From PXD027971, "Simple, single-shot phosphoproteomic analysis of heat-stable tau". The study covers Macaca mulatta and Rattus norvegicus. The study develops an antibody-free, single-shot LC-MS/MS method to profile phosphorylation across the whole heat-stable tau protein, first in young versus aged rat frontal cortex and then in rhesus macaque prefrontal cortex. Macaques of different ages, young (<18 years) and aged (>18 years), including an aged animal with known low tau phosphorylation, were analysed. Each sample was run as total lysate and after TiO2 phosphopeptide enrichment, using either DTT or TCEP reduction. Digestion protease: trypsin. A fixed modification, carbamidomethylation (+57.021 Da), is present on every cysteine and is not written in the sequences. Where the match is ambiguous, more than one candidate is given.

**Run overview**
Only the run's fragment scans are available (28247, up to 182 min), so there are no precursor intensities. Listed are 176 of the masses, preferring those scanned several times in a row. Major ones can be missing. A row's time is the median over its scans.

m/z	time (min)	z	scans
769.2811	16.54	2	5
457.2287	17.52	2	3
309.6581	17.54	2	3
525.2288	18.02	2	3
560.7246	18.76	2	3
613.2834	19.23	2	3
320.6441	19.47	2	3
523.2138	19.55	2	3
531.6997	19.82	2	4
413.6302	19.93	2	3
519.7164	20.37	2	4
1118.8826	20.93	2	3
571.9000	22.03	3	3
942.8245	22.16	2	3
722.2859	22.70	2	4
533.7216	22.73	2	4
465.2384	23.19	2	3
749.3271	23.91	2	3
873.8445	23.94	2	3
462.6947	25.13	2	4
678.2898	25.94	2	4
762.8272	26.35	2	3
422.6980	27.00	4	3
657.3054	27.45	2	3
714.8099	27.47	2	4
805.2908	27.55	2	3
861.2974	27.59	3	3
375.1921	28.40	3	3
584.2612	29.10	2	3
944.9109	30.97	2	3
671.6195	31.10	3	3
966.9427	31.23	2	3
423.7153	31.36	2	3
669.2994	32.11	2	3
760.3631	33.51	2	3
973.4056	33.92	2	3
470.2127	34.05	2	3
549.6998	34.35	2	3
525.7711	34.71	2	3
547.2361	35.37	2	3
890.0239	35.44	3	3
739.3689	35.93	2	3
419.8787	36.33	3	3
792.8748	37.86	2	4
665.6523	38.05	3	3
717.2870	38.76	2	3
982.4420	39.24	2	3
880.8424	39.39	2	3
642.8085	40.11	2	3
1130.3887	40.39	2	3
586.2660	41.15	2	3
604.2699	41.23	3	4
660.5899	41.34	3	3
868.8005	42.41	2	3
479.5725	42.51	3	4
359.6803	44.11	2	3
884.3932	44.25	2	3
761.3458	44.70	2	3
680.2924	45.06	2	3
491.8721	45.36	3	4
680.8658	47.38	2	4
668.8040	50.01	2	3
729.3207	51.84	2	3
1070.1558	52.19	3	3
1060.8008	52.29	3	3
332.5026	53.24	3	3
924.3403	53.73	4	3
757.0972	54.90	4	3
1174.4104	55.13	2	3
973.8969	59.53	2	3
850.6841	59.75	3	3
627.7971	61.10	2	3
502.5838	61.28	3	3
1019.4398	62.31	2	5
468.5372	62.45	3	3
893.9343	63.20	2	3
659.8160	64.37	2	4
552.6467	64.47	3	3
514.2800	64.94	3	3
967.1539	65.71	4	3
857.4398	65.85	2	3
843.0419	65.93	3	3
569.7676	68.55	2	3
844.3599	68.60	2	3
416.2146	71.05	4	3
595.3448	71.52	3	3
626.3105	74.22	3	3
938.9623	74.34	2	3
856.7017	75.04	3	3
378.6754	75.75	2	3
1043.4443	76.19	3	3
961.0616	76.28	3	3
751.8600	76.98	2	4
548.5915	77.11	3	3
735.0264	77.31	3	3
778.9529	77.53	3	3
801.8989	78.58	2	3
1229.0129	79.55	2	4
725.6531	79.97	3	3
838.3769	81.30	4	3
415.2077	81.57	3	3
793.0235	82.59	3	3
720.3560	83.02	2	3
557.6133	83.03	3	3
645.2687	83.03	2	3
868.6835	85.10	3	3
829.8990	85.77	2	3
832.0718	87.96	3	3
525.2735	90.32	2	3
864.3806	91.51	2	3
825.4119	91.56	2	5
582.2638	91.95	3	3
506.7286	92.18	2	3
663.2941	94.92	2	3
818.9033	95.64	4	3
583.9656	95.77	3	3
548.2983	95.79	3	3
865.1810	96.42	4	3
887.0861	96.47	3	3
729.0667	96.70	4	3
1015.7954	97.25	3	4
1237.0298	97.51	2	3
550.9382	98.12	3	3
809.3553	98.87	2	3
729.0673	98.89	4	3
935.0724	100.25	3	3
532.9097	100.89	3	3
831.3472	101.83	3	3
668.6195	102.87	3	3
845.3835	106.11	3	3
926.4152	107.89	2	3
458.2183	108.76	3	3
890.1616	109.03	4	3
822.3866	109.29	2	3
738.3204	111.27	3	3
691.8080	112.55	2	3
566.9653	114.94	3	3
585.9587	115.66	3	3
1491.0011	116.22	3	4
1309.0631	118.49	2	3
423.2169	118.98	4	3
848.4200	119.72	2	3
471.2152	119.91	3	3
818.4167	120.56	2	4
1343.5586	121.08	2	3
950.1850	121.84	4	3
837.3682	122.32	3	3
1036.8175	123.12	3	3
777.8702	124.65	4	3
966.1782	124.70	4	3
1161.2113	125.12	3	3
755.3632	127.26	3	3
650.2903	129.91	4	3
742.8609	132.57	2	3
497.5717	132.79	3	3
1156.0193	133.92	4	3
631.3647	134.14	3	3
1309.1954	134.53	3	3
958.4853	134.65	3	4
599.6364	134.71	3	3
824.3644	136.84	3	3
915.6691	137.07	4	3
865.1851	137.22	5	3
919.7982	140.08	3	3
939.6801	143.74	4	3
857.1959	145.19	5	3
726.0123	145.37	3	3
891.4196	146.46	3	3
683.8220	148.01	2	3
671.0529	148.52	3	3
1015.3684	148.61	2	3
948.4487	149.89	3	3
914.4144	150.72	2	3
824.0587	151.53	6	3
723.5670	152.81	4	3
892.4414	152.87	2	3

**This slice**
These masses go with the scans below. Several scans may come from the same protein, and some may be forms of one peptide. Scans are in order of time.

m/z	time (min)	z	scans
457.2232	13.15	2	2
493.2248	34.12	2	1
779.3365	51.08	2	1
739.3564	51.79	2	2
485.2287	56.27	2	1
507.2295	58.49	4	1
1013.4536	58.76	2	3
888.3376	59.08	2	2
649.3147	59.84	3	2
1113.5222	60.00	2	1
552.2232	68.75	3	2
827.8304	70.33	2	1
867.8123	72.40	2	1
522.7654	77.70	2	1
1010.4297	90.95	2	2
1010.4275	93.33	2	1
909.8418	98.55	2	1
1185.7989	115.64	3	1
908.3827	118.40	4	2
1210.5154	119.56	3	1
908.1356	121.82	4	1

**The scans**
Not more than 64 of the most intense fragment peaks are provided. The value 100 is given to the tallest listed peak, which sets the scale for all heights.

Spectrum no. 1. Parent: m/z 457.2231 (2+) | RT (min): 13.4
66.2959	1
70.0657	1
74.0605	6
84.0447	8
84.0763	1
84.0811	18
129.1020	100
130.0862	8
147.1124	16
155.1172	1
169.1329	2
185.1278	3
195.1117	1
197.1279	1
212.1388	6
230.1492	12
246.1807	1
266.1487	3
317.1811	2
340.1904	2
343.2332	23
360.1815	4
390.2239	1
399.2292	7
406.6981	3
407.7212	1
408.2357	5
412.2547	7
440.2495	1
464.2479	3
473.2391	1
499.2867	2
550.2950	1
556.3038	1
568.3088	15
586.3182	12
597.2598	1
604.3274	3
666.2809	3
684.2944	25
Putative peptide: TKSSS[+79.9663]PVK, probability 90%
Protein: Microtubule-associated protein 1B (EGK_16567, G7MU92)
Labelled peaks:
y(1)-H2O	129.1020
y(6)	684.2944
y(3)	343.2332
imm(K-NH3)	84.0811
y(1)	147.1124
b(2)	230.1492
y(6)-H3PO4	586.3182
y(1)-NH3	130.0862
y(4)-H3PO4	412.2547
b(2)-H2O	212.1388
a(1)	74.0605
prec-H3PO4^2	408.2357
y(7)^2	406.6981
y(6)-H2O	666.2809
int(PV-CO)	169.1329
b(3)	317.1811
y(5)-H3PO4	499.2867
int(PV)	197.1279
y(2)	246.1807
b(5)-H3PO4	473.2391
imm(P)	70.0657
y(5)	597.2598

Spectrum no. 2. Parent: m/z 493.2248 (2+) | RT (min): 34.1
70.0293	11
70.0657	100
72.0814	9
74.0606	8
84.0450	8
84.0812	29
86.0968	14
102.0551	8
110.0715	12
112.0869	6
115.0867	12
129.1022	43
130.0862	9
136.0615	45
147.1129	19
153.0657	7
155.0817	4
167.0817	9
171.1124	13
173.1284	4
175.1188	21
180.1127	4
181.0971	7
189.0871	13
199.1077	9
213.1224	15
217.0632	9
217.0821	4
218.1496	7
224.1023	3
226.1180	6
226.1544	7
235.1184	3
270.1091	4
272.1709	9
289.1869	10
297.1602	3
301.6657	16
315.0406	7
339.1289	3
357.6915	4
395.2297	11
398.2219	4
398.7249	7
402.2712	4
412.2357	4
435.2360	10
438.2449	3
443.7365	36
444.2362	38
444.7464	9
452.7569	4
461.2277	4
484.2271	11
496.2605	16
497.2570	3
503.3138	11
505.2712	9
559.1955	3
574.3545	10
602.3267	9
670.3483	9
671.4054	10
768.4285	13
Putative peptide: M[+15.9949]S[+79.9663]PATIAAK, probability 99%
Protein: MTSS I-BAR domain containing 2 (MTSS2, A0A1D5QYL3)
Labelled peaks:
imm(P)	70.0657
y(1)-H2O	129.1022
prec-H3PO4^2	444.2362
imm(K-NH3)	84.0812
y(1)	147.1129
imm(L/I)	86.0968
y(5)	503.3138
y(3)	289.1869
y(7)	671.4054
y(6)	574.3545
b(2)-H3PO4	217.0632
y(1)-NH3	130.0862
imm(T)	74.0606
y(2)	218.1496
b(2)	315.0406
prec-CH4SO^2	461.2277
y(4)	402.2712

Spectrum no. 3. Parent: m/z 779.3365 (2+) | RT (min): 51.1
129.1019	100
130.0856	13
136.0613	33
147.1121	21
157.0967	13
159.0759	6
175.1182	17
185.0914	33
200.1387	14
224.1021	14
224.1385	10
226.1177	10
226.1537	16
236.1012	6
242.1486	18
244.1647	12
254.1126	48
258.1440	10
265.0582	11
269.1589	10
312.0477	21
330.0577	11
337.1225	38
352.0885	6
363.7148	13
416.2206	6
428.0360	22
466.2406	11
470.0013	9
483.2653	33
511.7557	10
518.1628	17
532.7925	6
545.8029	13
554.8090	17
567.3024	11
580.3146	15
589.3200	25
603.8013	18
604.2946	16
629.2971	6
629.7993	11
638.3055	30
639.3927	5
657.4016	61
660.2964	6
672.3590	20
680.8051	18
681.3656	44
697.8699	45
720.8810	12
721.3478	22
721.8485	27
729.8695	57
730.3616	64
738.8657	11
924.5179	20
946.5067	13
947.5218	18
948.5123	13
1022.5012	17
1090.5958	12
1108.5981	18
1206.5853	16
Putative peptide: SPS[+79.9663]PSPTS[+79.9663]PGSLRK, probability 90%
Protein: Serine/threonine-protein kinase DCLK1 (EGK_09235, A0A8J8YF46)
Labelled peaks:
y(1)-H2O	129.1019
y(6)	657.4016
b(3)-H3PO4	254.1126
b(2)	185.0914
y(12)-H3PO4^2	638.3055
y(1)	147.1121
y(9)-H3PO4	924.5179
y(11)-H3PO4	1108.5981
y(11)^2	603.8013
y(11)-H3PO4^2	554.8090
b(5)-H2O	518.1628
y(9)	1022.5012
y(11)	1206.5853
a(2)	157.0967
y(1)-NH3	130.0856
y(7)-H3PO4^2	363.7148
y(9)^2	511.7557
int(GSL)	258.1440
b(3)	352.0885
y(6)-H2O	639.3927

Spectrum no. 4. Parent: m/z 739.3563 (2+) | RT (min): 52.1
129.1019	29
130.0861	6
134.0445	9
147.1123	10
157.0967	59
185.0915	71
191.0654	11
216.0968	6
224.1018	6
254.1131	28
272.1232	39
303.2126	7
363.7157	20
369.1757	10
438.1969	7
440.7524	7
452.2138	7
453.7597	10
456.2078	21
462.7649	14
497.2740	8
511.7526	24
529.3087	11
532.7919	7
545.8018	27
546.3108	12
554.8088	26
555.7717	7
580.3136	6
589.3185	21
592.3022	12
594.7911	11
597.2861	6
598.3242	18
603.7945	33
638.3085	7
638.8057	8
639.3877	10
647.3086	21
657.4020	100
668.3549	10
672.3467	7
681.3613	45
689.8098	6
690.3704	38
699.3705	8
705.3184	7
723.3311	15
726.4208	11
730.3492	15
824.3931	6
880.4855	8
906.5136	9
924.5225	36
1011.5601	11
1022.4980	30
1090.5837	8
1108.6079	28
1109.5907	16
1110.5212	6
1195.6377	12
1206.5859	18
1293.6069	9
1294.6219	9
Relative to scan 3, the neutral mass is about 79.96 Da lighter. The peaks in common include that scan's b(2), y(1), y(6), y(9), y(9)^2, y(11) and y(11)^2. Shifted by that mass: that scan's b(3) to 272.1232.
Putative peptide: SPSPSPTS[+79.9663]PGSLRK, probability 99%
Protein: Serine/threonine-protein kinase DCLK1 (EGK_09235, A0A8J8YF46)
Labelled peaks:
y(6)	657.4020
b(2)	185.0915
a(2)	157.0967
b(3)	272.1232
prec-H3PO4^2	690.3704
y(9)-H3PO4	924.5225
y(11)^2	603.7945
y(9)	1022.4980
y(1)-H2O	129.1019
y(11)-H3PO4	1108.6079
b(3)-H2O	254.1131
y(11)-H3PO4^2	554.8088
y(9)^2	511.7526
y(12)^2	647.3086
b(5)	456.2078
y(7)-H3PO4^2	363.7157
y(11)	1206.5859
y(12)-H3PO4^2	598.3242
b(8)-H3PO4	723.3311
prec-H2O^2	730.3492
y(9)-H3PO4^2	462.7649
y(12)-H3PO4	1195.6377
y(7)-H3PO4	726.4208
y(10)-H3PO4	1011.5601
y(11)-H2O^2	594.7911
y(6)-H2O	639.3877
b(4)	369.1757
y(1)	147.1123
y(12)	1293.6069
y(12)-H2O^2 iso1	638.8057
b(5)-H2O	438.1969
y(12)-H2O^2	638.3085
y(2)	303.2126
y(1)-NH3	130.0861
y(7)	824.3931

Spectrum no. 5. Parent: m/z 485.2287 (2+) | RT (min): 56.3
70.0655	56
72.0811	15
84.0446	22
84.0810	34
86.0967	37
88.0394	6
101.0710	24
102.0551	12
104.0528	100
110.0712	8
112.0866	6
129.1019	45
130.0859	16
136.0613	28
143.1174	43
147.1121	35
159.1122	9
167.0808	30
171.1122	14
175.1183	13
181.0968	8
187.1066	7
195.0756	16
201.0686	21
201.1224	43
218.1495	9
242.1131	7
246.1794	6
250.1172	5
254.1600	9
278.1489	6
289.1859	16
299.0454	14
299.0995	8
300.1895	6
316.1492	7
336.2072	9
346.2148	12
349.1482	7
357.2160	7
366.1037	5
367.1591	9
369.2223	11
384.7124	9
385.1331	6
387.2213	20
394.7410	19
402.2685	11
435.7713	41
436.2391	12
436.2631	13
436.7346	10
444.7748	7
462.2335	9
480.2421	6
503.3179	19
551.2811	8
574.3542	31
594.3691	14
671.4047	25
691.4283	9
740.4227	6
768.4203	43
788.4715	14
Relative to scan 2, this peptide measures about 15.99 Da lighter. The peaks in common include that scan's y(1), y(2), y(3), y(4), y(5), y(6) and y(7). Shifted by that mass: that scan's b(2) to 299.0454.
Putative peptide: MS[+79.9663]PATIAAK, probability 99%
Protein: MTSS I-BAR domain containing 2 (MTSS2, A0A1D5QYL3)
Labelled peaks:
imm(M)	104.0528
imm(P)	70.0655
y(1)-H2O	129.1019
y(2)-NH3	201.1224
imm(L/I)	86.0967
y(1)	147.1121
imm(K-NH3)	84.0810
y(6)	574.3542
y(7)	671.4047
b(2)-H3PO4	201.0686
y(5)	503.3179
y(1)-NH3	130.0859
y(3)	289.1859
b(2)	299.0454
prec-H3PO4^2	436.2391
y(4)	402.2685
y(7)^2	336.2072
y(2)	218.1495
y(8)-H3PO4	740.4227

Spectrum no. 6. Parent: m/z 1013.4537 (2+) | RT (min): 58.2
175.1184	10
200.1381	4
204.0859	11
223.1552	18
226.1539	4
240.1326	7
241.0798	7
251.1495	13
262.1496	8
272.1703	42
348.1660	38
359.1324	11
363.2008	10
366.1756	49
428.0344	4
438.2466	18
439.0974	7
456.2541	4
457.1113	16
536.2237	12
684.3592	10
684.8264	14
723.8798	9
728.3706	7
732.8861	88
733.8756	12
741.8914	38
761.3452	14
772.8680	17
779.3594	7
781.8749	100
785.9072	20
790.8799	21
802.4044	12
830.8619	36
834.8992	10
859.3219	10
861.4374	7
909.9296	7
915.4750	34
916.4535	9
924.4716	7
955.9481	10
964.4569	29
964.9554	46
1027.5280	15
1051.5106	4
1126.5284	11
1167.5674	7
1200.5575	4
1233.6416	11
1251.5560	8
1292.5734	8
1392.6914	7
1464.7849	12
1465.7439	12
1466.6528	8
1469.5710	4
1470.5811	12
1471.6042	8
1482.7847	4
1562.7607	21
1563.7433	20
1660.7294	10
Putative peptide: HIDPPPAPVQDRS[+79.9663]PS[+79.9663]PR, probability 99%
Protein: Microtubule-associated protein 1B (EGK_16567, G7MU92)
Labelled peaks:
y(14)-H3PO4^2	781.8749
b(3)	366.1756
prec-H3PO4^2 iso1	964.9554
y(2)	272.1703
b(3)-H2O	348.1660
y(14)^2	830.8619
prec-H3PO4^2	964.4569
y(14)-H3PO4	1562.7607
y(4)-H3PO4	438.2466
a(2)	223.1552
y(6)-H3PO4	761.3452
y(12)-H3PO4^2	684.8264
b(2)	251.1495
y(4)	536.2237
y(14)	1660.7294
y(6)	859.3219
int(PPPA)	363.2008
y(1)	175.1184
b(7)	728.3706
b(11)	1167.5674
b(13)-H3PO4	1392.6914
y(10)-H3PO4	1200.5575

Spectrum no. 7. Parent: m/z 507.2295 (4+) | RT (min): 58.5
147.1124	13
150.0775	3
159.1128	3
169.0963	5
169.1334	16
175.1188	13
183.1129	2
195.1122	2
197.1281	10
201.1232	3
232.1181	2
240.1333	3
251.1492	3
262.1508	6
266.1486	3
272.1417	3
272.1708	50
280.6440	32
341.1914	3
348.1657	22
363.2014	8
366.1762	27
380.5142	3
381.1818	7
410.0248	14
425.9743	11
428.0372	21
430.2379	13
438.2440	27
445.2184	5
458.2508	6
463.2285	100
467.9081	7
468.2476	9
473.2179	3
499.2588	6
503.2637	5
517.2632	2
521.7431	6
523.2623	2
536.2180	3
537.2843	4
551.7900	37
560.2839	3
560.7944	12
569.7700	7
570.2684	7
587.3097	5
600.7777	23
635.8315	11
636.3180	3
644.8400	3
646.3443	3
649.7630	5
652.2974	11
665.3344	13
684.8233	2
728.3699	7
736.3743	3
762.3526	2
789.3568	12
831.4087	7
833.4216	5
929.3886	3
The same neutral mass as scan 6, at another charge and at about the same time. Recurring here: scan 6's b(2), b(3), b(7), y(1), y(2) and y(4).
Putative peptide: HIDPPPAPVQDRS[+79.9663]PS[+79.9663]PR, probability 99%
Protein: Microtubule-associated protein 1B (EGK_16567, G7MU92)
Labelled peaks:
b(4)	463.2285
y(2)	272.1708
b(5)^2	280.6440
y(4)-H3PO4	438.2440
b(3)	366.1762
y(10)-H3PO4^2	600.7777
b(3)-H2O	348.1657
int(PV-CO)	169.1334
y(1)	175.1188
int(PV)	197.1281
int(PPPA)	363.2014
b(7)	728.3699
int(VQDR)	499.2588
y(10)^2	649.7630
b(4)-H2O	445.2184
int(PA)	169.0963
b(5)	560.2839
y(4)	536.2180
b(2)	251.1492
int(PPA)	266.1486
y(3)-H3PO4	341.1914
int(PP)	195.1122
y(12)-H3PO4^2	684.8233
b(4)^2	232.1181

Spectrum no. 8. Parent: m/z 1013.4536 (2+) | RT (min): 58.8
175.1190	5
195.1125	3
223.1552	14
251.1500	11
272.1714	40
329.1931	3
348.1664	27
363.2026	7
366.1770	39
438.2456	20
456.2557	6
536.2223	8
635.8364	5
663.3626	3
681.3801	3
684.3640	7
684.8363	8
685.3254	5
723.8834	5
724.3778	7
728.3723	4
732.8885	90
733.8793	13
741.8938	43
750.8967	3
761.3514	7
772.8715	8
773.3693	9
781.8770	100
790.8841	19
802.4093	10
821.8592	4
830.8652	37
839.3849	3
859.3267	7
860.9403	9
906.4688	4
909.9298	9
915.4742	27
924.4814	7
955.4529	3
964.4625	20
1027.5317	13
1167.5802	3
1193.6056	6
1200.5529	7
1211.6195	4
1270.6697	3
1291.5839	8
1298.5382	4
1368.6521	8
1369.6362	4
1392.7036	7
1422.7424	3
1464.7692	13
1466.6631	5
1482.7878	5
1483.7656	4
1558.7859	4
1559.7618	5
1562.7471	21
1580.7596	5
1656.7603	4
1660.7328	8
Same precursor as scan 6. The peaks in common include scan 6's b(7), b(11), y(1), y(2), y(4), y(6), y(14) and y(14)^2.
Putative peptide: HIDPPPAPVQDRS[+79.9663]PS[+79.9663]PR, probability 99%
Protein: Microtubule-associated protein 1B (EGK_16567, G7MU92)
Labelled peaks:
y(14)-H3PO4^2	781.8770
y(2)	272.1714
b(3)	366.1770
y(14)^2	830.8652
b(3)-H2O	348.1664
y(14)-H3PO4	1562.7471
y(4)-H3PO4	438.2456
prec-H3PO4^2	964.4625
a(2)	223.1552
b(2)	251.1500
y(14)	1660.7328
y(12)-H3PO4	1368.6521
y(4)	536.2223
y(6)	859.3267
b(13)-H3PO4	1392.7036
y(6)-H3PO4	761.3514
int(PPPA)	363.2026
y(10)-H3PO4	1200.5529
y(1)	175.1190
y(14)-H2O^2	821.8592
b(7)	728.3723
b(15)-H3PO4	1656.7603
y(10)	1298.5382
b(11)	1167.5802
int(PP)	195.1125
y(15)-H3PO4^2	839.3849

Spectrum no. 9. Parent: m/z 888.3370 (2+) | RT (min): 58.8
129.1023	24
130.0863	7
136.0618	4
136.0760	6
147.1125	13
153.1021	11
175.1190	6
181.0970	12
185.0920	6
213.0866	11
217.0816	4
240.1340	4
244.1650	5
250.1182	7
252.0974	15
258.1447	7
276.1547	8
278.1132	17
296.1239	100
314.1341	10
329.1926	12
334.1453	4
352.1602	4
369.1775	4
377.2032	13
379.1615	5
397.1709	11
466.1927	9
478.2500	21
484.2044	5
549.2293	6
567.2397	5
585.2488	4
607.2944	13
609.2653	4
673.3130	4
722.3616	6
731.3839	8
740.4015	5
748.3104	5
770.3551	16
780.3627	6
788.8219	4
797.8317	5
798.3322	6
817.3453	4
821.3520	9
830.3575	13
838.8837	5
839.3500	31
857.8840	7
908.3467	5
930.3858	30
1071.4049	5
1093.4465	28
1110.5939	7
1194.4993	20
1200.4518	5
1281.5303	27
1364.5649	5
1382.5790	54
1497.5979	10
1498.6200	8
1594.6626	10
Putative peptide: T[+79.9663]PDTSTYCYETTEK, probability 99%
Protein: Microtubule-associated protein 1B (EGK_16567, G7MU92)
Labelled peaks:
b(3)-H3PO4	296.1239
y(11)	1382.5790
prec-H3PO4^2	839.3500
y(7)	930.3858
y(8)	1093.4465
y(10)	1281.5303
y(1)-H2O	129.1023
y(4)	478.2500
y(9)	1194.4993
y(6)	770.3551
y(3)	377.2032
y(1)	147.1125
y(5)	607.2944
b(2)-H3PO4	181.0970
b(4)-H3PO4	397.1709
int(PD)	213.0866
int(PDT)	314.1341
y(12)	1497.5979
y(13)	1594.6626
y(2)	276.1547
y(1)-NH3	130.0863
y(2)-H2O	258.1447
imm(Y)	136.0760
int(PD-CO)	185.0920
y(13)^2 iso1	798.3322
b(9)-H3PO4	1071.4049
b(5)-H3PO4	484.2044
b(7)-H3PO4	748.3104
b(8)-H3PO4	908.3467
y(11)-H2O	1364.5649
y(13)^2	797.8317
b(10)-H3PO4	1200.4518
int(DT)	217.0816
y(13)-H2O^2	788.8219
b(6)-H3PO4	585.2488

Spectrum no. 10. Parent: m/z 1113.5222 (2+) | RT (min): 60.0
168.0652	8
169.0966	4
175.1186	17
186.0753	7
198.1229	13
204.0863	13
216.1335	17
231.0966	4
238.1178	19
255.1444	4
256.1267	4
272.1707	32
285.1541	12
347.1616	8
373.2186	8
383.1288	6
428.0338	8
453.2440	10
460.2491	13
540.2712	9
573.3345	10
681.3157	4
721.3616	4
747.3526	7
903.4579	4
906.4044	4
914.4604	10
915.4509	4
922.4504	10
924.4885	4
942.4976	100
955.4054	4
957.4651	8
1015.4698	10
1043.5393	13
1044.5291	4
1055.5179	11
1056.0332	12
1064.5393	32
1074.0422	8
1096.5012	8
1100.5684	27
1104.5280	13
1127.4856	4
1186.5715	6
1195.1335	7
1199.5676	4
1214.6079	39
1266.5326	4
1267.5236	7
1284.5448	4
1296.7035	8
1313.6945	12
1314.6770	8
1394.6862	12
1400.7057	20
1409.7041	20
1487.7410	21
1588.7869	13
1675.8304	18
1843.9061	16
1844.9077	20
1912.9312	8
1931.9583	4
Putative peptide: SKS[+79.9663]PASTSSVNGTPGSQLSTPR, probability 98%
Protein: Serine/threonine-protein kinase DCLK1 (EGK_09235, A0A8J8YF46)
Labelled peaks:
y(9)	942.4976
y(12)	1214.6079
y(2)	272.1707
prec-H3PO4^2	1064.5393
y(11)	1100.5684
y(15)	1487.7410
y(19) iso1	1844.9077
y(14)	1400.7057
int(PAS-H2O)	238.1178
y(17)	1675.8304
b(2)	216.1335
y(1)	175.1186
y(19)	1843.9061
y(4)	460.2491
y(16)	1588.7869
b(2)-H2O	198.1229
y(10)	1043.5393
b(3)-H3PO4	285.1541
b(5)-H3PO4	453.2440
b(10)-H3PO4	914.4604
y(5)	573.3345
y(19)^2	922.4504
b(6)-H3PO4	540.2712
y(20)-H3PO4	1912.9312
y(3)	373.2186
b(13)-NH3	1267.5236
b(13)-H3PO4	1186.5715
b(3)	383.1288
int(PAS)	256.1267
b(13)	1284.5448
b(13)-H2O	1266.5326
y(2)-NH3	255.1444
y(9)-H2O	924.4885
int(PA)	169.0966

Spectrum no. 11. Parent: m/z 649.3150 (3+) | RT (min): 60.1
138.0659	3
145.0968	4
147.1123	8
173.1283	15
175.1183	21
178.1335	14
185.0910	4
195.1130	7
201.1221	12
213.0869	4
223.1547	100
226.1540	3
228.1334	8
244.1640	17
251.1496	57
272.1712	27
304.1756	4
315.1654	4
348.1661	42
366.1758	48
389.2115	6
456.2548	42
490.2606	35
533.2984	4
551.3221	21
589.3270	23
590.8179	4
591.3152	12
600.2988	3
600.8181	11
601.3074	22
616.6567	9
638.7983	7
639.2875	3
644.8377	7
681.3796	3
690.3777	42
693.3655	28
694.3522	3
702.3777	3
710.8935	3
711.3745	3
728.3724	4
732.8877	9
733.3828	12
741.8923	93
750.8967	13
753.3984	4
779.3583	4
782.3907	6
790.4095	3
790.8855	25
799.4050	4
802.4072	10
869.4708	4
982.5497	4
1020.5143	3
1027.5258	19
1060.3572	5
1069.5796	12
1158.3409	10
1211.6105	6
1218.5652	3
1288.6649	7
Compared with scan 7, this peptide measures about 79.97 Da lighter. Recurring here: that scan's b(2), b(3), b(7), y(1) and y(2). Shifted by that mass: that scan's y(4) to 456.2548.
Putative peptide: HIDPPPAPVQDRS[+79.9663]PSPR, probability 95%; else HIDPPPAPVQDRSPS[+79.9663]PR, probability 5%
Protein: Microtubule-associated protein 1B (EGK_16567, G7MU92)
Labelled peaks for the leading candidate:
a(2)	223.1547
y(14)-H3PO4^2	741.8923
b(2)	251.1496
b(3)	366.1758
b(3)-H2O	348.1661
y(4)	456.2548
y(13)-H3PO4^2	693.3655
y(2)	272.1712
y(14)^2	790.8855
y(1)	175.1183
prec-H3PO4^3	616.6567
int(VQ)	228.1334
y(12)-H3PO4^2	644.8377
y(12)-H3PO4	1288.6649
int(PP)	195.1130
b(7)	728.3724
y(15)-H3PO4^2	799.4050
int(DP)	213.0869
int(PS)	185.0910
y(6)	779.3583
y(6)-H3PO4	681.3796
y(10)	1218.5652

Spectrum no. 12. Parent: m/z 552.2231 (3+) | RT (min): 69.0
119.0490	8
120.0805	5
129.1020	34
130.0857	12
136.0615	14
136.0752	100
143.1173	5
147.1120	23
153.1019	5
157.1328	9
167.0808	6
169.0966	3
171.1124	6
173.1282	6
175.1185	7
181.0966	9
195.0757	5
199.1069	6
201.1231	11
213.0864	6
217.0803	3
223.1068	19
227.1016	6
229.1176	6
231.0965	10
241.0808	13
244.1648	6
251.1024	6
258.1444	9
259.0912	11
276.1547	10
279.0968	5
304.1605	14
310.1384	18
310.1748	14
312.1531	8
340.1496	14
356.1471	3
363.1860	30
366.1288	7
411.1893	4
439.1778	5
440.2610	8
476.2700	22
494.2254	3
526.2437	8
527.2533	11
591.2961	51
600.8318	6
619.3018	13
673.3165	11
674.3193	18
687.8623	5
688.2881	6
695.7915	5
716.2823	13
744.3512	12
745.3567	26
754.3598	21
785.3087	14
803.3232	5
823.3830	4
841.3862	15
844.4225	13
Putative peptide: T[+79.9663]PEEGGYSYDISEK, probability 98%
Protein: Microtubule-associated protein 1B (EGK_16567, G7MU92)
Labelled peaks:
imm(Y)	136.0752
y(5)	591.2961
y(1)-H2O	129.1020
y(3)	363.1860
y(1)	147.1120
y(4)	476.2700
y(6)	754.3598
int(YS-CO)	223.1068
b(3)-H3PO4	310.1384
y(7)	841.3862
int(EE-H2O)	241.0808
b(7)-H3PO4	716.2823
y(1)-NH3	130.0857
int(IS)	201.1231
int(EE)	259.0912
y(2)	276.1547
int(EE-CO)	231.0965
y(2)-H2O	258.1444
b(2)-H3PO4	181.0966
int(SYD)	366.1288
int(YS)	251.1024
int(PE-CO)	199.1069
int(PE)	227.1016
int(IS-CO)	173.1282
int(DI)	229.1176
b(8)-H3PO4	803.3232
int(YD)	279.0968
b(4)-H3PO4	439.1778
y(7)-H2O	823.3830
int(SE)	217.0803

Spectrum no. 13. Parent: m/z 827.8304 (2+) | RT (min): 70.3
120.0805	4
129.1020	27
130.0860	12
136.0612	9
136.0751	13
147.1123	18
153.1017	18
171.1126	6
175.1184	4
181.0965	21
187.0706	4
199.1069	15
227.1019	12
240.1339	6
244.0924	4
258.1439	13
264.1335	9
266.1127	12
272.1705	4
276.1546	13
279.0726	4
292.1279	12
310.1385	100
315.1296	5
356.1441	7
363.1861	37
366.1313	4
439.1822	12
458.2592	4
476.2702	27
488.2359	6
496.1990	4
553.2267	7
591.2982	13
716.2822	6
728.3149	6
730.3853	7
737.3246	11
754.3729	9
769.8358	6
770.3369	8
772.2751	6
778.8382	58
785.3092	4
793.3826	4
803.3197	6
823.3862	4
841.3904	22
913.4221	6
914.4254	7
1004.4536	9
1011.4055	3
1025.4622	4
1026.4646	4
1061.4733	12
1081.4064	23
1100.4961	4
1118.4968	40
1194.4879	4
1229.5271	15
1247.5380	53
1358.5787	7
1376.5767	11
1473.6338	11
Same neutral mass as scan 12, at another charge. Recurring here: that scan's y(1), y(2), y(3), y(4), y(5) and y(7).
Putative peptide: T[+79.9663]PEEGGYSYDISEK, probability 99%
Protein: Microtubule-associated protein 1B (EGK_16567, G7MU92)
Labelled peaks:
b(3)-H3PO4	310.1385
prec-H3PO4^2	778.8382
y(11)	1247.5380
y(10)	1118.4968
y(3)	363.1861
y(4)	476.2702
y(1)-H2O	129.1020
b(10)-H3PO4	1081.4064
y(7)	841.3904
b(2)-H3PO4	181.0965
y(1)	147.1123
y(11)-H2O	1229.5271
int(PE-CO)	199.1069
y(2)-H2O	258.1439
y(2)	276.1546
y(5)	591.2982
imm(Y)	136.0751
y(1)-NH3	130.0860
y(9)	1061.4733
int(PE)	227.1019
b(4)-H3PO4	439.1822
y(13)^2	737.3246
y(12)	1376.5767
y(13)	1473.6338
y(8)	1004.4536
b(6)-H3PO4	553.2267
int(PEE)	356.1441
y(12)-H2O	1358.5787
b(7)-H3PO4	716.2822
b(8)-H3PO4	803.3197
y(13)-H2O^2	728.3149
int(EGG)	244.0924
b(11)-H3PO4	1194.4879
b(5)-H3PO4	496.1990
int(SYD)	366.1313
y(7)-H2O	823.3862
y(4)-H2O	458.2592
int(EG)	187.0706
b(2)	279.0726

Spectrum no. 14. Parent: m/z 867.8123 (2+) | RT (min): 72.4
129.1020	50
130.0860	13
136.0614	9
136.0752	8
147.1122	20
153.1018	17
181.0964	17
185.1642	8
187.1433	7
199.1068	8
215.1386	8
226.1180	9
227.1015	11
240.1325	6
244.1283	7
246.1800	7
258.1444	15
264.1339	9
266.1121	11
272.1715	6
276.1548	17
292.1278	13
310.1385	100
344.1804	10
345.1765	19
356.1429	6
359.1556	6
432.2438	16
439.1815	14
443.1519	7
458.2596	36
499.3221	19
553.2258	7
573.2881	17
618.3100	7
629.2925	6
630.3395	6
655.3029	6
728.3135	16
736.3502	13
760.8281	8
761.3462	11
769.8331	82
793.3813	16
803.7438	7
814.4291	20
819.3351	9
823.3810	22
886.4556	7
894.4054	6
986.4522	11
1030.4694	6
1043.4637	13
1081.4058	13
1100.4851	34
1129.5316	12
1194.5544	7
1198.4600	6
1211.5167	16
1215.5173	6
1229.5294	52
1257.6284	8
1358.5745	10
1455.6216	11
Relative to scan 12, this peptide measures about 79.96 Da heavier. The peaks in common include scan 12's y(1) and y(2). Moved by the same mass: that scan's y(3) to 443.1519.
Putative peptide: T[+79.9663]PEEGGYSYDIS[+79.9663]EK, probability 99%
Protein: Microtubule-associated protein 1B (EGK_16567, G7MU92)
Labelled peaks:
b(3)-H3PO4	310.1385
y(11)-H3PO4	1229.5294
y(1)-H2O	129.1020
y(4)-H3PO4	458.2596
y(10)-H3PO4	1100.4851
y(7)-H3PO4	823.3810
y(1)	147.1122
y(3)-H3PO4	345.1765
y(5)-H3PO4	573.2881
y(2)	276.1548
b(2)-H3PO4	181.0964
y(13)-H3PO4^2	728.3135
y(2)-H2O	258.1444
b(4)-H3PO4	439.1815
b(10)-H3PO4	1081.4058
y(6)-H3PO4	736.3502
y(9)-H3PO4	1043.4637
y(1)-NH3	130.0860
y(8)-H3PO4	986.4522
int(PE)	227.1015
y(13)-H3PO4	1455.6216
y(12)-H3PO4	1358.5745
int(PE-CO)	199.1068
imm(Y)	136.0752
b(6)-H3PO4	553.2258
y(3)	443.1519
int(PEE)	356.1429
y(10)	1198.4600

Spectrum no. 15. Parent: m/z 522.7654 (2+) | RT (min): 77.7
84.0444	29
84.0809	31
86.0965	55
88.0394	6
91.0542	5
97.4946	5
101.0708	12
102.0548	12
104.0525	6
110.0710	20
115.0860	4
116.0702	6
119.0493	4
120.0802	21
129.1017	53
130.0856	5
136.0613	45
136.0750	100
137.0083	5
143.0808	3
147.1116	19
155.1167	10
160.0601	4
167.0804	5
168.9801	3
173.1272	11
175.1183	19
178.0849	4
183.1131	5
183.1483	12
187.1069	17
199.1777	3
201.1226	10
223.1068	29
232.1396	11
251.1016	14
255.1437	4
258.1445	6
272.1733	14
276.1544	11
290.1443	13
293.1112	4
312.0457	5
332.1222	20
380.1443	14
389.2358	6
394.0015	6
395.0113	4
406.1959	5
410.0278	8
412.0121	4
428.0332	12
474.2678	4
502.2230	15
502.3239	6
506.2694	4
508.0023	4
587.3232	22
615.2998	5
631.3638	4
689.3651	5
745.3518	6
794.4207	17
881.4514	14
Putative peptide: YSYEIIEK, probability 98%
Protein: Microtubule-associated protein 1B (EGK_16567, G7MU92)
Labelled peaks:
imm(Y)	136.0750
imm(L/I)	86.0965
y(1)-H2O	129.1017
imm(K-NH3)	84.0809
imm(E-H2O)	84.0444
a(2)	223.1068
y(1)	147.1116
y(6)	794.4207
y(7)	881.4514
int(SYE)	380.1443
b(2)	251.1016
imm(E)	102.0548
y(2)	276.1544
y(2)-H2O	258.1445
y(4)	502.3239
y(3)	389.2358
y(1)-NH3	130.0856
int(YEI)	406.1959
y(5)	631.3638

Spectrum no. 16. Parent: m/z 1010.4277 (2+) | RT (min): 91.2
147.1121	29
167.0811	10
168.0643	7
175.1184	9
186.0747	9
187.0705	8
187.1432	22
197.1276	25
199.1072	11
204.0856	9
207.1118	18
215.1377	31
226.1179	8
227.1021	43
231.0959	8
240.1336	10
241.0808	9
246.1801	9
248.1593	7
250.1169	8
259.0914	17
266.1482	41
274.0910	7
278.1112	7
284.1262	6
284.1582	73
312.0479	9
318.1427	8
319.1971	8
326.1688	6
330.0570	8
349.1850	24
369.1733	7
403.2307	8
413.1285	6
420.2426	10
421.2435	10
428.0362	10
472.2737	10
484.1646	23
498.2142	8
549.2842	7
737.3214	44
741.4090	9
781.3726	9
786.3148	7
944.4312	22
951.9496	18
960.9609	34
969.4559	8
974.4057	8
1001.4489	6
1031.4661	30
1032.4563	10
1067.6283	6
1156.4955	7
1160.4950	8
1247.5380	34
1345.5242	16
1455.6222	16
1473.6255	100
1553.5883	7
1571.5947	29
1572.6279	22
Putative peptide: ITSFPESESYS[+79.9663]YETATK, probability 98%
Protein: Microtubule-associated protein 1B (EGK_16567, G7MU92)
Labelled peaks:
y(13)-H3PO4	1473.6255
b(3)-H2O	284.1582
y(13)-H3PO4^2	737.3214
int(PE)	227.1021
y(11)-H3PO4	1247.5380
b(2)	215.1377
y(9)-H3PO4	1031.4661
y(13)	1571.5947
y(1)	147.1121
b(2)-H2O	197.1276
a(2)	187.1432
y(8)-H3PO4	944.4312
y(11)	1345.5242
int(PE-CO)	199.1072
y(4)	420.2426
y(7)-H3PO4	781.3726
y(3)	319.1971
y(10)-H3PO4	1160.4950
int(ET)	231.0959
y(13)^2	786.3148
y(2)	248.1593
y(13)-H2O	1553.5883
y(5)	549.2842

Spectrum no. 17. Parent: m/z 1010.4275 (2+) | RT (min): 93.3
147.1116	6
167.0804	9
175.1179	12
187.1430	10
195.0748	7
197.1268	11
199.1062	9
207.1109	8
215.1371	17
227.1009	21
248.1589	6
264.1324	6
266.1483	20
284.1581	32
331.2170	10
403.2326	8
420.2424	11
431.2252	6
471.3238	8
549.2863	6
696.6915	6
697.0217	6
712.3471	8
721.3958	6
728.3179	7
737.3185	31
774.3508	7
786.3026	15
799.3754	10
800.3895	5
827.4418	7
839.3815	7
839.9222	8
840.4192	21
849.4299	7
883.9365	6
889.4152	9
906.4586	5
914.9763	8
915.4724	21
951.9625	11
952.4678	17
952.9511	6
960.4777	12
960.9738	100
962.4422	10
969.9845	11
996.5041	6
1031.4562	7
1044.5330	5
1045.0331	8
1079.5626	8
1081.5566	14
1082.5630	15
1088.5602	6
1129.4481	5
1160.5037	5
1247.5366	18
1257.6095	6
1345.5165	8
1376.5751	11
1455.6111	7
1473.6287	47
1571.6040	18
The same precursor as scan 16, but 2 min later. A modification may sit on another residue here, which would move the fragments between the two sites. Shared peaks include that scan's b(2), y(1), y(2), y(4), y(5), y(11), y(13) and y(13)^2.
Putative peptide: ITSFPESES[+79.9663]YSYETATK, probability 98%
Protein: Microtubule-associated protein 1B (EGK_16567, G7MU92)
Labelled peaks:
y(13)-H3PO4	1473.6287
b(3)-H2O	284.1581
y(13)-H3PO4^2	737.3185
y(13)	1571.6040
y(11)-H3PO4	1247.5366
b(2)	215.1371
y(13)^2	786.3026
b(2)-H2O	197.1268
y(12)-H3PO4	1376.5751
y(4)	420.2424
y(7)	799.3754
y(8)	962.4422
a(2)	187.1430
y(6)	712.3471
y(11)	1345.5165
y(9)-H3PO4	1031.4562
y(5)	549.2863
y(2)	248.1589
b(4)-H2O	431.2252
y(1)	147.1116
y(9)	1129.4481
y(10)-H3PO4	1160.5037

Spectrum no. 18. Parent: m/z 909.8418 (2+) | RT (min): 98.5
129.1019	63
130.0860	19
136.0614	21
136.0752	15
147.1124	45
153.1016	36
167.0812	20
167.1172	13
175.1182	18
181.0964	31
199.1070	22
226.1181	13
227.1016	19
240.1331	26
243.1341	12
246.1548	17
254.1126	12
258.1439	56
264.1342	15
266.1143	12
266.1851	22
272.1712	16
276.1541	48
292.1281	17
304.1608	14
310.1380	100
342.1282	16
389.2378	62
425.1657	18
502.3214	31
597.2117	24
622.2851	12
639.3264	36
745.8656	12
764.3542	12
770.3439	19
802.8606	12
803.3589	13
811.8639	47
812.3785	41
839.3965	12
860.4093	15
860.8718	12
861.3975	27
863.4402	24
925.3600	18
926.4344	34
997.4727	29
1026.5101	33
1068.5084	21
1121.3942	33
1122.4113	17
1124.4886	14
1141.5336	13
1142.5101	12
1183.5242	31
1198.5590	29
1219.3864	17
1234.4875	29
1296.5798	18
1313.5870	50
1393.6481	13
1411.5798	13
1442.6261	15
Relative to scan 15, this peptide measures about 774.15 Da heavier. Recurring here: that scan's y(1), y(2), y(3) and y(4).
Putative peptide: T[+79.9663]PEDGDYS[+79.9663]YEIIEK, probability 99%
Protein: Microtubule-associated protein 1B (EGK_16567, G7MU92)
Labelled peaks:
b(3)-H3PO4	310.1380
y(1)-H2O	129.1019
y(3)	389.2378
y(2)-H2O	258.1439
y(11)-H3PO4	1313.5870
y(2)	276.1541
y(1)	147.1124
y(8)-H3PO4	1026.5101
b(2)-H3PO4	181.0964
y(4)	502.3214
y(10)-H3PO4	1198.5590
b(6)-H3PO4	597.2117
y(7)-H3PO4	863.4402
int(PE-CO)	199.1070
y(13)-H3PO4^2	770.3439
y(1)-NH3	130.0860
int(PE)	227.1016
b(4)-H3PO4	425.1657
b(10)-H3PO4	1219.3864
int(PED)	342.1282
y(12)-H3PO4	1442.6261
imm(Y)	136.0752
y(8)	1124.4886
y(9)-H3PO4	1141.5336
int(EI)	243.1341

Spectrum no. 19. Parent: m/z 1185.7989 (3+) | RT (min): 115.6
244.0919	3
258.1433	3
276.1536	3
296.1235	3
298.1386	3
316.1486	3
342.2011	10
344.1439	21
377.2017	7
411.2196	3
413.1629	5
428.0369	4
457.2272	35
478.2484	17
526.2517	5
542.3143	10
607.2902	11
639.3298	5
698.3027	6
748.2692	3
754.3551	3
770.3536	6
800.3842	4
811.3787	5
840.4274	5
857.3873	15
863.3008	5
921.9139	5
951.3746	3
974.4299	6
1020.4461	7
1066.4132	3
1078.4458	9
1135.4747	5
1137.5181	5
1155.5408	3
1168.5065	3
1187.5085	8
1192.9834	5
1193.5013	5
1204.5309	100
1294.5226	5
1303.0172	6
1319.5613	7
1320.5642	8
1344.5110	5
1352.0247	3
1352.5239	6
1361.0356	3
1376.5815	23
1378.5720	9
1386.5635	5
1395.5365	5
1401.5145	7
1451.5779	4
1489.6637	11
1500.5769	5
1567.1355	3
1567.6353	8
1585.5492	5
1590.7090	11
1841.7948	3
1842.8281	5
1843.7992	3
Putative peptide: LLDDIS[+79.9663]N[+0.9840]GYDDS[+79.9663]EDGGHTLGDPSYSYETTEK as its M+1 isotope, probability 85%; else anything else, probability 15%
Protein: Microtubule-associated protein 1B (EGK_16567, G7MU92)
Labelled peaks:
y(10)	1204.5309
b(4)	457.2272
y(12)	1376.5815
int(LDD)	344.1439
y(4)	478.2484
y(7)	857.3873
y(13)	1489.6637
y(14)	1590.7090
y(5)	607.2902
b(3)	342.2011
y(11) iso1	1320.5642
y(10)-NH3	1187.5085
y(8)	1020.4461
y(11)	1319.5613
y(3)	377.2017
y(24)-H3PO4^2	1303.0172
y(6)	770.3536
y(22)-H3PO4^2	1192.9834
y(27)-H3PO4^2	1500.5769
y(21)-H3PO4^2	1135.4747
b(8)-H3PO4	811.3787
b(6)-H3PO4	639.3298
y(2)	276.1536
y(2)-H2O	258.1433
y(17)	1841.7948
b(7)-H3PO4	754.3551

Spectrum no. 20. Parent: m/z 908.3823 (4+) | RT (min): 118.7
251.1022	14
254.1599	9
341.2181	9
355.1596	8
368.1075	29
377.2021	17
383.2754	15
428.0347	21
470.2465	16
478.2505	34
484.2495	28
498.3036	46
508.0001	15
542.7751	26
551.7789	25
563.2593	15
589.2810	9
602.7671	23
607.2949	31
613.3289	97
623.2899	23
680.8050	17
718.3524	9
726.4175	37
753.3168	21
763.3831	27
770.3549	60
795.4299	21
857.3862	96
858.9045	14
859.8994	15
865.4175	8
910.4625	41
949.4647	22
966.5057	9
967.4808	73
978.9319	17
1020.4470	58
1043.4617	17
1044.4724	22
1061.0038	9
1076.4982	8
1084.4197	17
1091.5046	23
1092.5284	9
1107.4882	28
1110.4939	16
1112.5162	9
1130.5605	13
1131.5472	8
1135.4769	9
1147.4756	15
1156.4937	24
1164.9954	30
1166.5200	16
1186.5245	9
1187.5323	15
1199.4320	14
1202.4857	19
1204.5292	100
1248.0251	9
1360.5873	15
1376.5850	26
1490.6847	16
Putative peptide: RLLDDISNGYDDS[+79.9663]EDGGHTLGDPSYSYETTEK as its M+1 isotope, probability 80%; else RLLDDISNGYDDSEDGGHT[+79.9663]LGDPSYSYETTEK as its M+1 isotope, probability 10%; else RLLDDIS[+79.9663]NGYDDSEDGGHTLGDPSYSYETTEK as its M+1 isotope, probability 5%
Protein: Microtubule-associated protein 1B (EGK_16567, G7MU92)
Labelled peaks for the leading candidate:
y(10)	1204.5292
b(5)	613.3289
y(7)	857.3862
b(9)-NH3	967.4808
y(6)	770.3549
y(8)	1020.4470
b(4)	498.3036
b(8)-NH3	910.4625
b(6)	726.4175
y(4)	478.2505
y(5)	607.2949
y(9)	1107.4882
b(9)-NH3^2	484.2495
y(12)	1376.5850
b(11)-NH3^2	623.2899
y(10)^2	602.7671
b(7)-H2O	795.4299
y(6)-NH3	753.3168
y(3)	377.2021
b(12)-NH3^2	680.8050
y(19)^2	1043.4617
y(18)^2	978.9319
b(3)	383.2754
b(12)-NH3	1360.5873
y(10)-H2O iso1	1187.5323
b(21)-NH3^2	1147.4756
int(SY)	251.1022
b(10)-NH3	1130.5605
y(5)-H2O	589.2810
y(10)-H2O	1186.5245
y(21)-H3PO4^2	1135.4769
b(9)-H2O	966.5057

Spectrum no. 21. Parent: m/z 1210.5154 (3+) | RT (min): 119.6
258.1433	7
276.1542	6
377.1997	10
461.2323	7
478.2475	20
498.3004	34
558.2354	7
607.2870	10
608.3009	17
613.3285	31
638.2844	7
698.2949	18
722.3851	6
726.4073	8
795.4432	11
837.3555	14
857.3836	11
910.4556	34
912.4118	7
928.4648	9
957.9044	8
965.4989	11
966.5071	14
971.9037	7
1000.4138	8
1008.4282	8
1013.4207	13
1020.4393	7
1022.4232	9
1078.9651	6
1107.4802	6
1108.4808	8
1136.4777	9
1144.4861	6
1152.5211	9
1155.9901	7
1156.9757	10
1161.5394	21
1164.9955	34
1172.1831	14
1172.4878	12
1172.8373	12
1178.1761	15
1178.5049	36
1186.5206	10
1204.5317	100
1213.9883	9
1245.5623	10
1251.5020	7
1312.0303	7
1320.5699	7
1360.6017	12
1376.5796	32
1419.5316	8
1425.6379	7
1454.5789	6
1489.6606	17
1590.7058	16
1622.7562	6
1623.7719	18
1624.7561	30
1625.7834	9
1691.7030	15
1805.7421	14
Putative peptide: RLLDDIS[+79.9663]NGYDDSEDGGHTLGDPSYSYETTEK, probability 70%; else RLLDDISNGYDDS[+79.9663]EDGGHTLGDPSYSYETTEK, probability 15%; else anything else, probability 15%
Protein: Microtubule-associated protein 1B (EGK_16567, G7MU92)
Labelled peaks for the leading candidate:
y(10)	1204.5317
b(4)	498.3004
y(12)	1376.5796
b(5)	613.3285
y(4)	478.2475
y(13)	1489.6606
y(14)	1590.7058
b(9)-H3PO4	966.5071
y(7)	857.3836
b(7)-H3PO4	795.4432
y(5)	607.2870
y(3)	377.1997
y(10)-H2O	1186.5206
y(9) iso1	1108.4808
b(6)	726.4073
y(8)	1020.4393
b(21)^2	1155.9901
y(24)^2	1312.0303
y(2)-H2O	258.1433
y(17)-H2O^2	912.4118
y(9)	1107.4802
y(2)	276.1542
y(21)^2	1144.4861

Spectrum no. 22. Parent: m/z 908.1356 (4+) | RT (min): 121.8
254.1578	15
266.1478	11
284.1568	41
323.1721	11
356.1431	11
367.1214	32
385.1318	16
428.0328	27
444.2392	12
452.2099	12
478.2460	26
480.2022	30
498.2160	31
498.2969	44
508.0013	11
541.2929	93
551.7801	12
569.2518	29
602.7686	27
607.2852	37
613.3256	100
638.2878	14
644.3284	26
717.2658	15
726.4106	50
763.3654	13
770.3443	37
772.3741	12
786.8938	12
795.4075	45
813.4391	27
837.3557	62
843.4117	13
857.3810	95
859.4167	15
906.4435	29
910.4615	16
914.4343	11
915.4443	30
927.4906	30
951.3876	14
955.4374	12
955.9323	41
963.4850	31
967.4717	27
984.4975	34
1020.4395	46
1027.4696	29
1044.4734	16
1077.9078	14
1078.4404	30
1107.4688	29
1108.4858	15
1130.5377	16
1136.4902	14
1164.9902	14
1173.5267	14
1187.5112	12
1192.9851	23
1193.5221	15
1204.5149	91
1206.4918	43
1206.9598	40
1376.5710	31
Putative peptide: RLLDDISNGYDDS[+79.9663]EDGGHTLGDPSYSYETTEK, probability 65%; else RLLDDISNGYDDSEDGGHT[+79.9663]LGDPSYSYETTEK, probability 25%
Protein: Microtubule-associated protein 1B (EGK_16567, G7MU92)
Labelled peaks for the leading candidate:
b(5)	613.3256
y(7)	857.3810
y(10)	1204.5149
b(6)	726.4106
y(8)	1020.4395
b(4)	498.2969
y(6)	770.3443
y(5)	607.2852
b(9)	984.4975
y(12)	1376.5710
b(8)	927.4906
y(9)	1107.4688
b(9)-NH3	967.4717
y(10)^2	602.7686
b(7)	813.4391
y(4)	478.2460
y(22)-H3PO4^2	1192.9851
b(8)-NH3	910.4615
b(10)-NH3	1130.5377
y(10)-NH3	1187.5112

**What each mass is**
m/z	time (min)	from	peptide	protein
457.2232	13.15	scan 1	TKSSS[+79.9663]PVK	Microtubule-associated protein 1B (G7MU92)
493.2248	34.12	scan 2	M[+15.9949]S[+79.9663]PATIAAK	MTSS2
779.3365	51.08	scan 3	SPS[+79.9663]PSPTS[+79.9663]PGSLRK	Serine/threonine-protein kinase DCLK1 (A0A8J8YF46)
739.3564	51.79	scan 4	SPSPSPTS[+79.9663]PGSLRK	Serine/threonine-protein kinase DCLK1 (A0A8J8YF46)
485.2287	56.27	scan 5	MS[+79.9663]PATIAAK	MTSS2
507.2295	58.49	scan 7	HIDPPPAPVQDRS[+79.9663]PS[+79.9663]PR	Microtubule-associated protein 1B (G7MU92)
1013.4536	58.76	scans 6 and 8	HIDPPPAPVQDRS[+79.9663]PS[+79.9663]PR	Microtubule-associated protein 1B (G7MU92)
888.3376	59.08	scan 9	T[+79.9663]PDTSTYCYETTEK	Microtubule-associated protein 1B (G7MU92)
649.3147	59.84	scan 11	HIDPPPAPVQDRS[+79.9663]PSPR (site uncertain)	Microtubule-associated protein 1B (G7MU92)
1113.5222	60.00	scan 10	SKS[+79.9663]PASTSSVNGTPGSQLSTPR	Serine/threonine-protein kinase DCLK1 (A0A8J8YF46)
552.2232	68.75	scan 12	T[+79.9663]PEEGGYSYDISEK	Microtubule-associated protein 1B (G7MU92)
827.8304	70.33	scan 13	T[+79.9663]PEEGGYSYDISEK	Microtubule-associated protein 1B (G7MU92)
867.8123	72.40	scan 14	T[+79.9663]PEEGGYSYDIS[+79.9663]EK	Microtubule-associated protein 1B (G7MU92)
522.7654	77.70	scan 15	YSYEIIEK	Microtubule-associated protein 1B (G7MU92)
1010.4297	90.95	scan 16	ITSFPESESYS[+79.9663]YETATK	Microtubule-associated protein 1B (G7MU92)
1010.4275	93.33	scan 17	ITSFPESES[+79.9663]YSYETATK	Microtubule-associated protein 1B (G7MU92)
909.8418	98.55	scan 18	T[+79.9663]PEDGDYS[+79.9663]YEIIEK	Microtubule-associated protein 1B (G7MU92)
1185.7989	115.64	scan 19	LLDDIS[+79.9663]N[+0.9840]GYDDS[+79.9663]EDGGHTLGDPSYSYETTEK as its M+1 isotope	Microtubule-associated protein 1B (G7MU92)
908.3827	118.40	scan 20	RLLDDISNGYDDS[+79.9663]EDGGHTLGDPSYSYETTEK as its M+1 isotope (site uncertain)	Microtubule-associated protein 1B (G7MU92)
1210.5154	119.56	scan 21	RLLDDIS[+79.9663]NGYDDSEDGGHTLGDPSYSYETTEK (site uncertain)	Microtubule-associated protein 1B (G7MU92)
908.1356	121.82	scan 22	RLLDDISNGYDDS[+79.9663]EDGGHTLGDPSYSYETTEK (site uncertain)	Microtubule-associated protein 1B (G7MU92)

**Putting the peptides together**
- Scans 1, 6, 7, 8, 9, 11, 12, 13, 14, 15, 16, 17, 18, 19, 20, 21 and 22: 9 peptides of Microtubule-associated protein 1B (EGK_16567, G7MU92). These scans cover residues 1932-1945, 1949-1962, 1982-2030, 2034-2047, 2197-2213 and 2252-2259 of its 2468 residues.
- Scans 3, 4 and 10: 2 peptides of Serine/threonine-protein kinase DCLK1 (EGK_09235, A0A8J8YF46). These scans cover residues 305-326 and 330-343 of its 740 residues.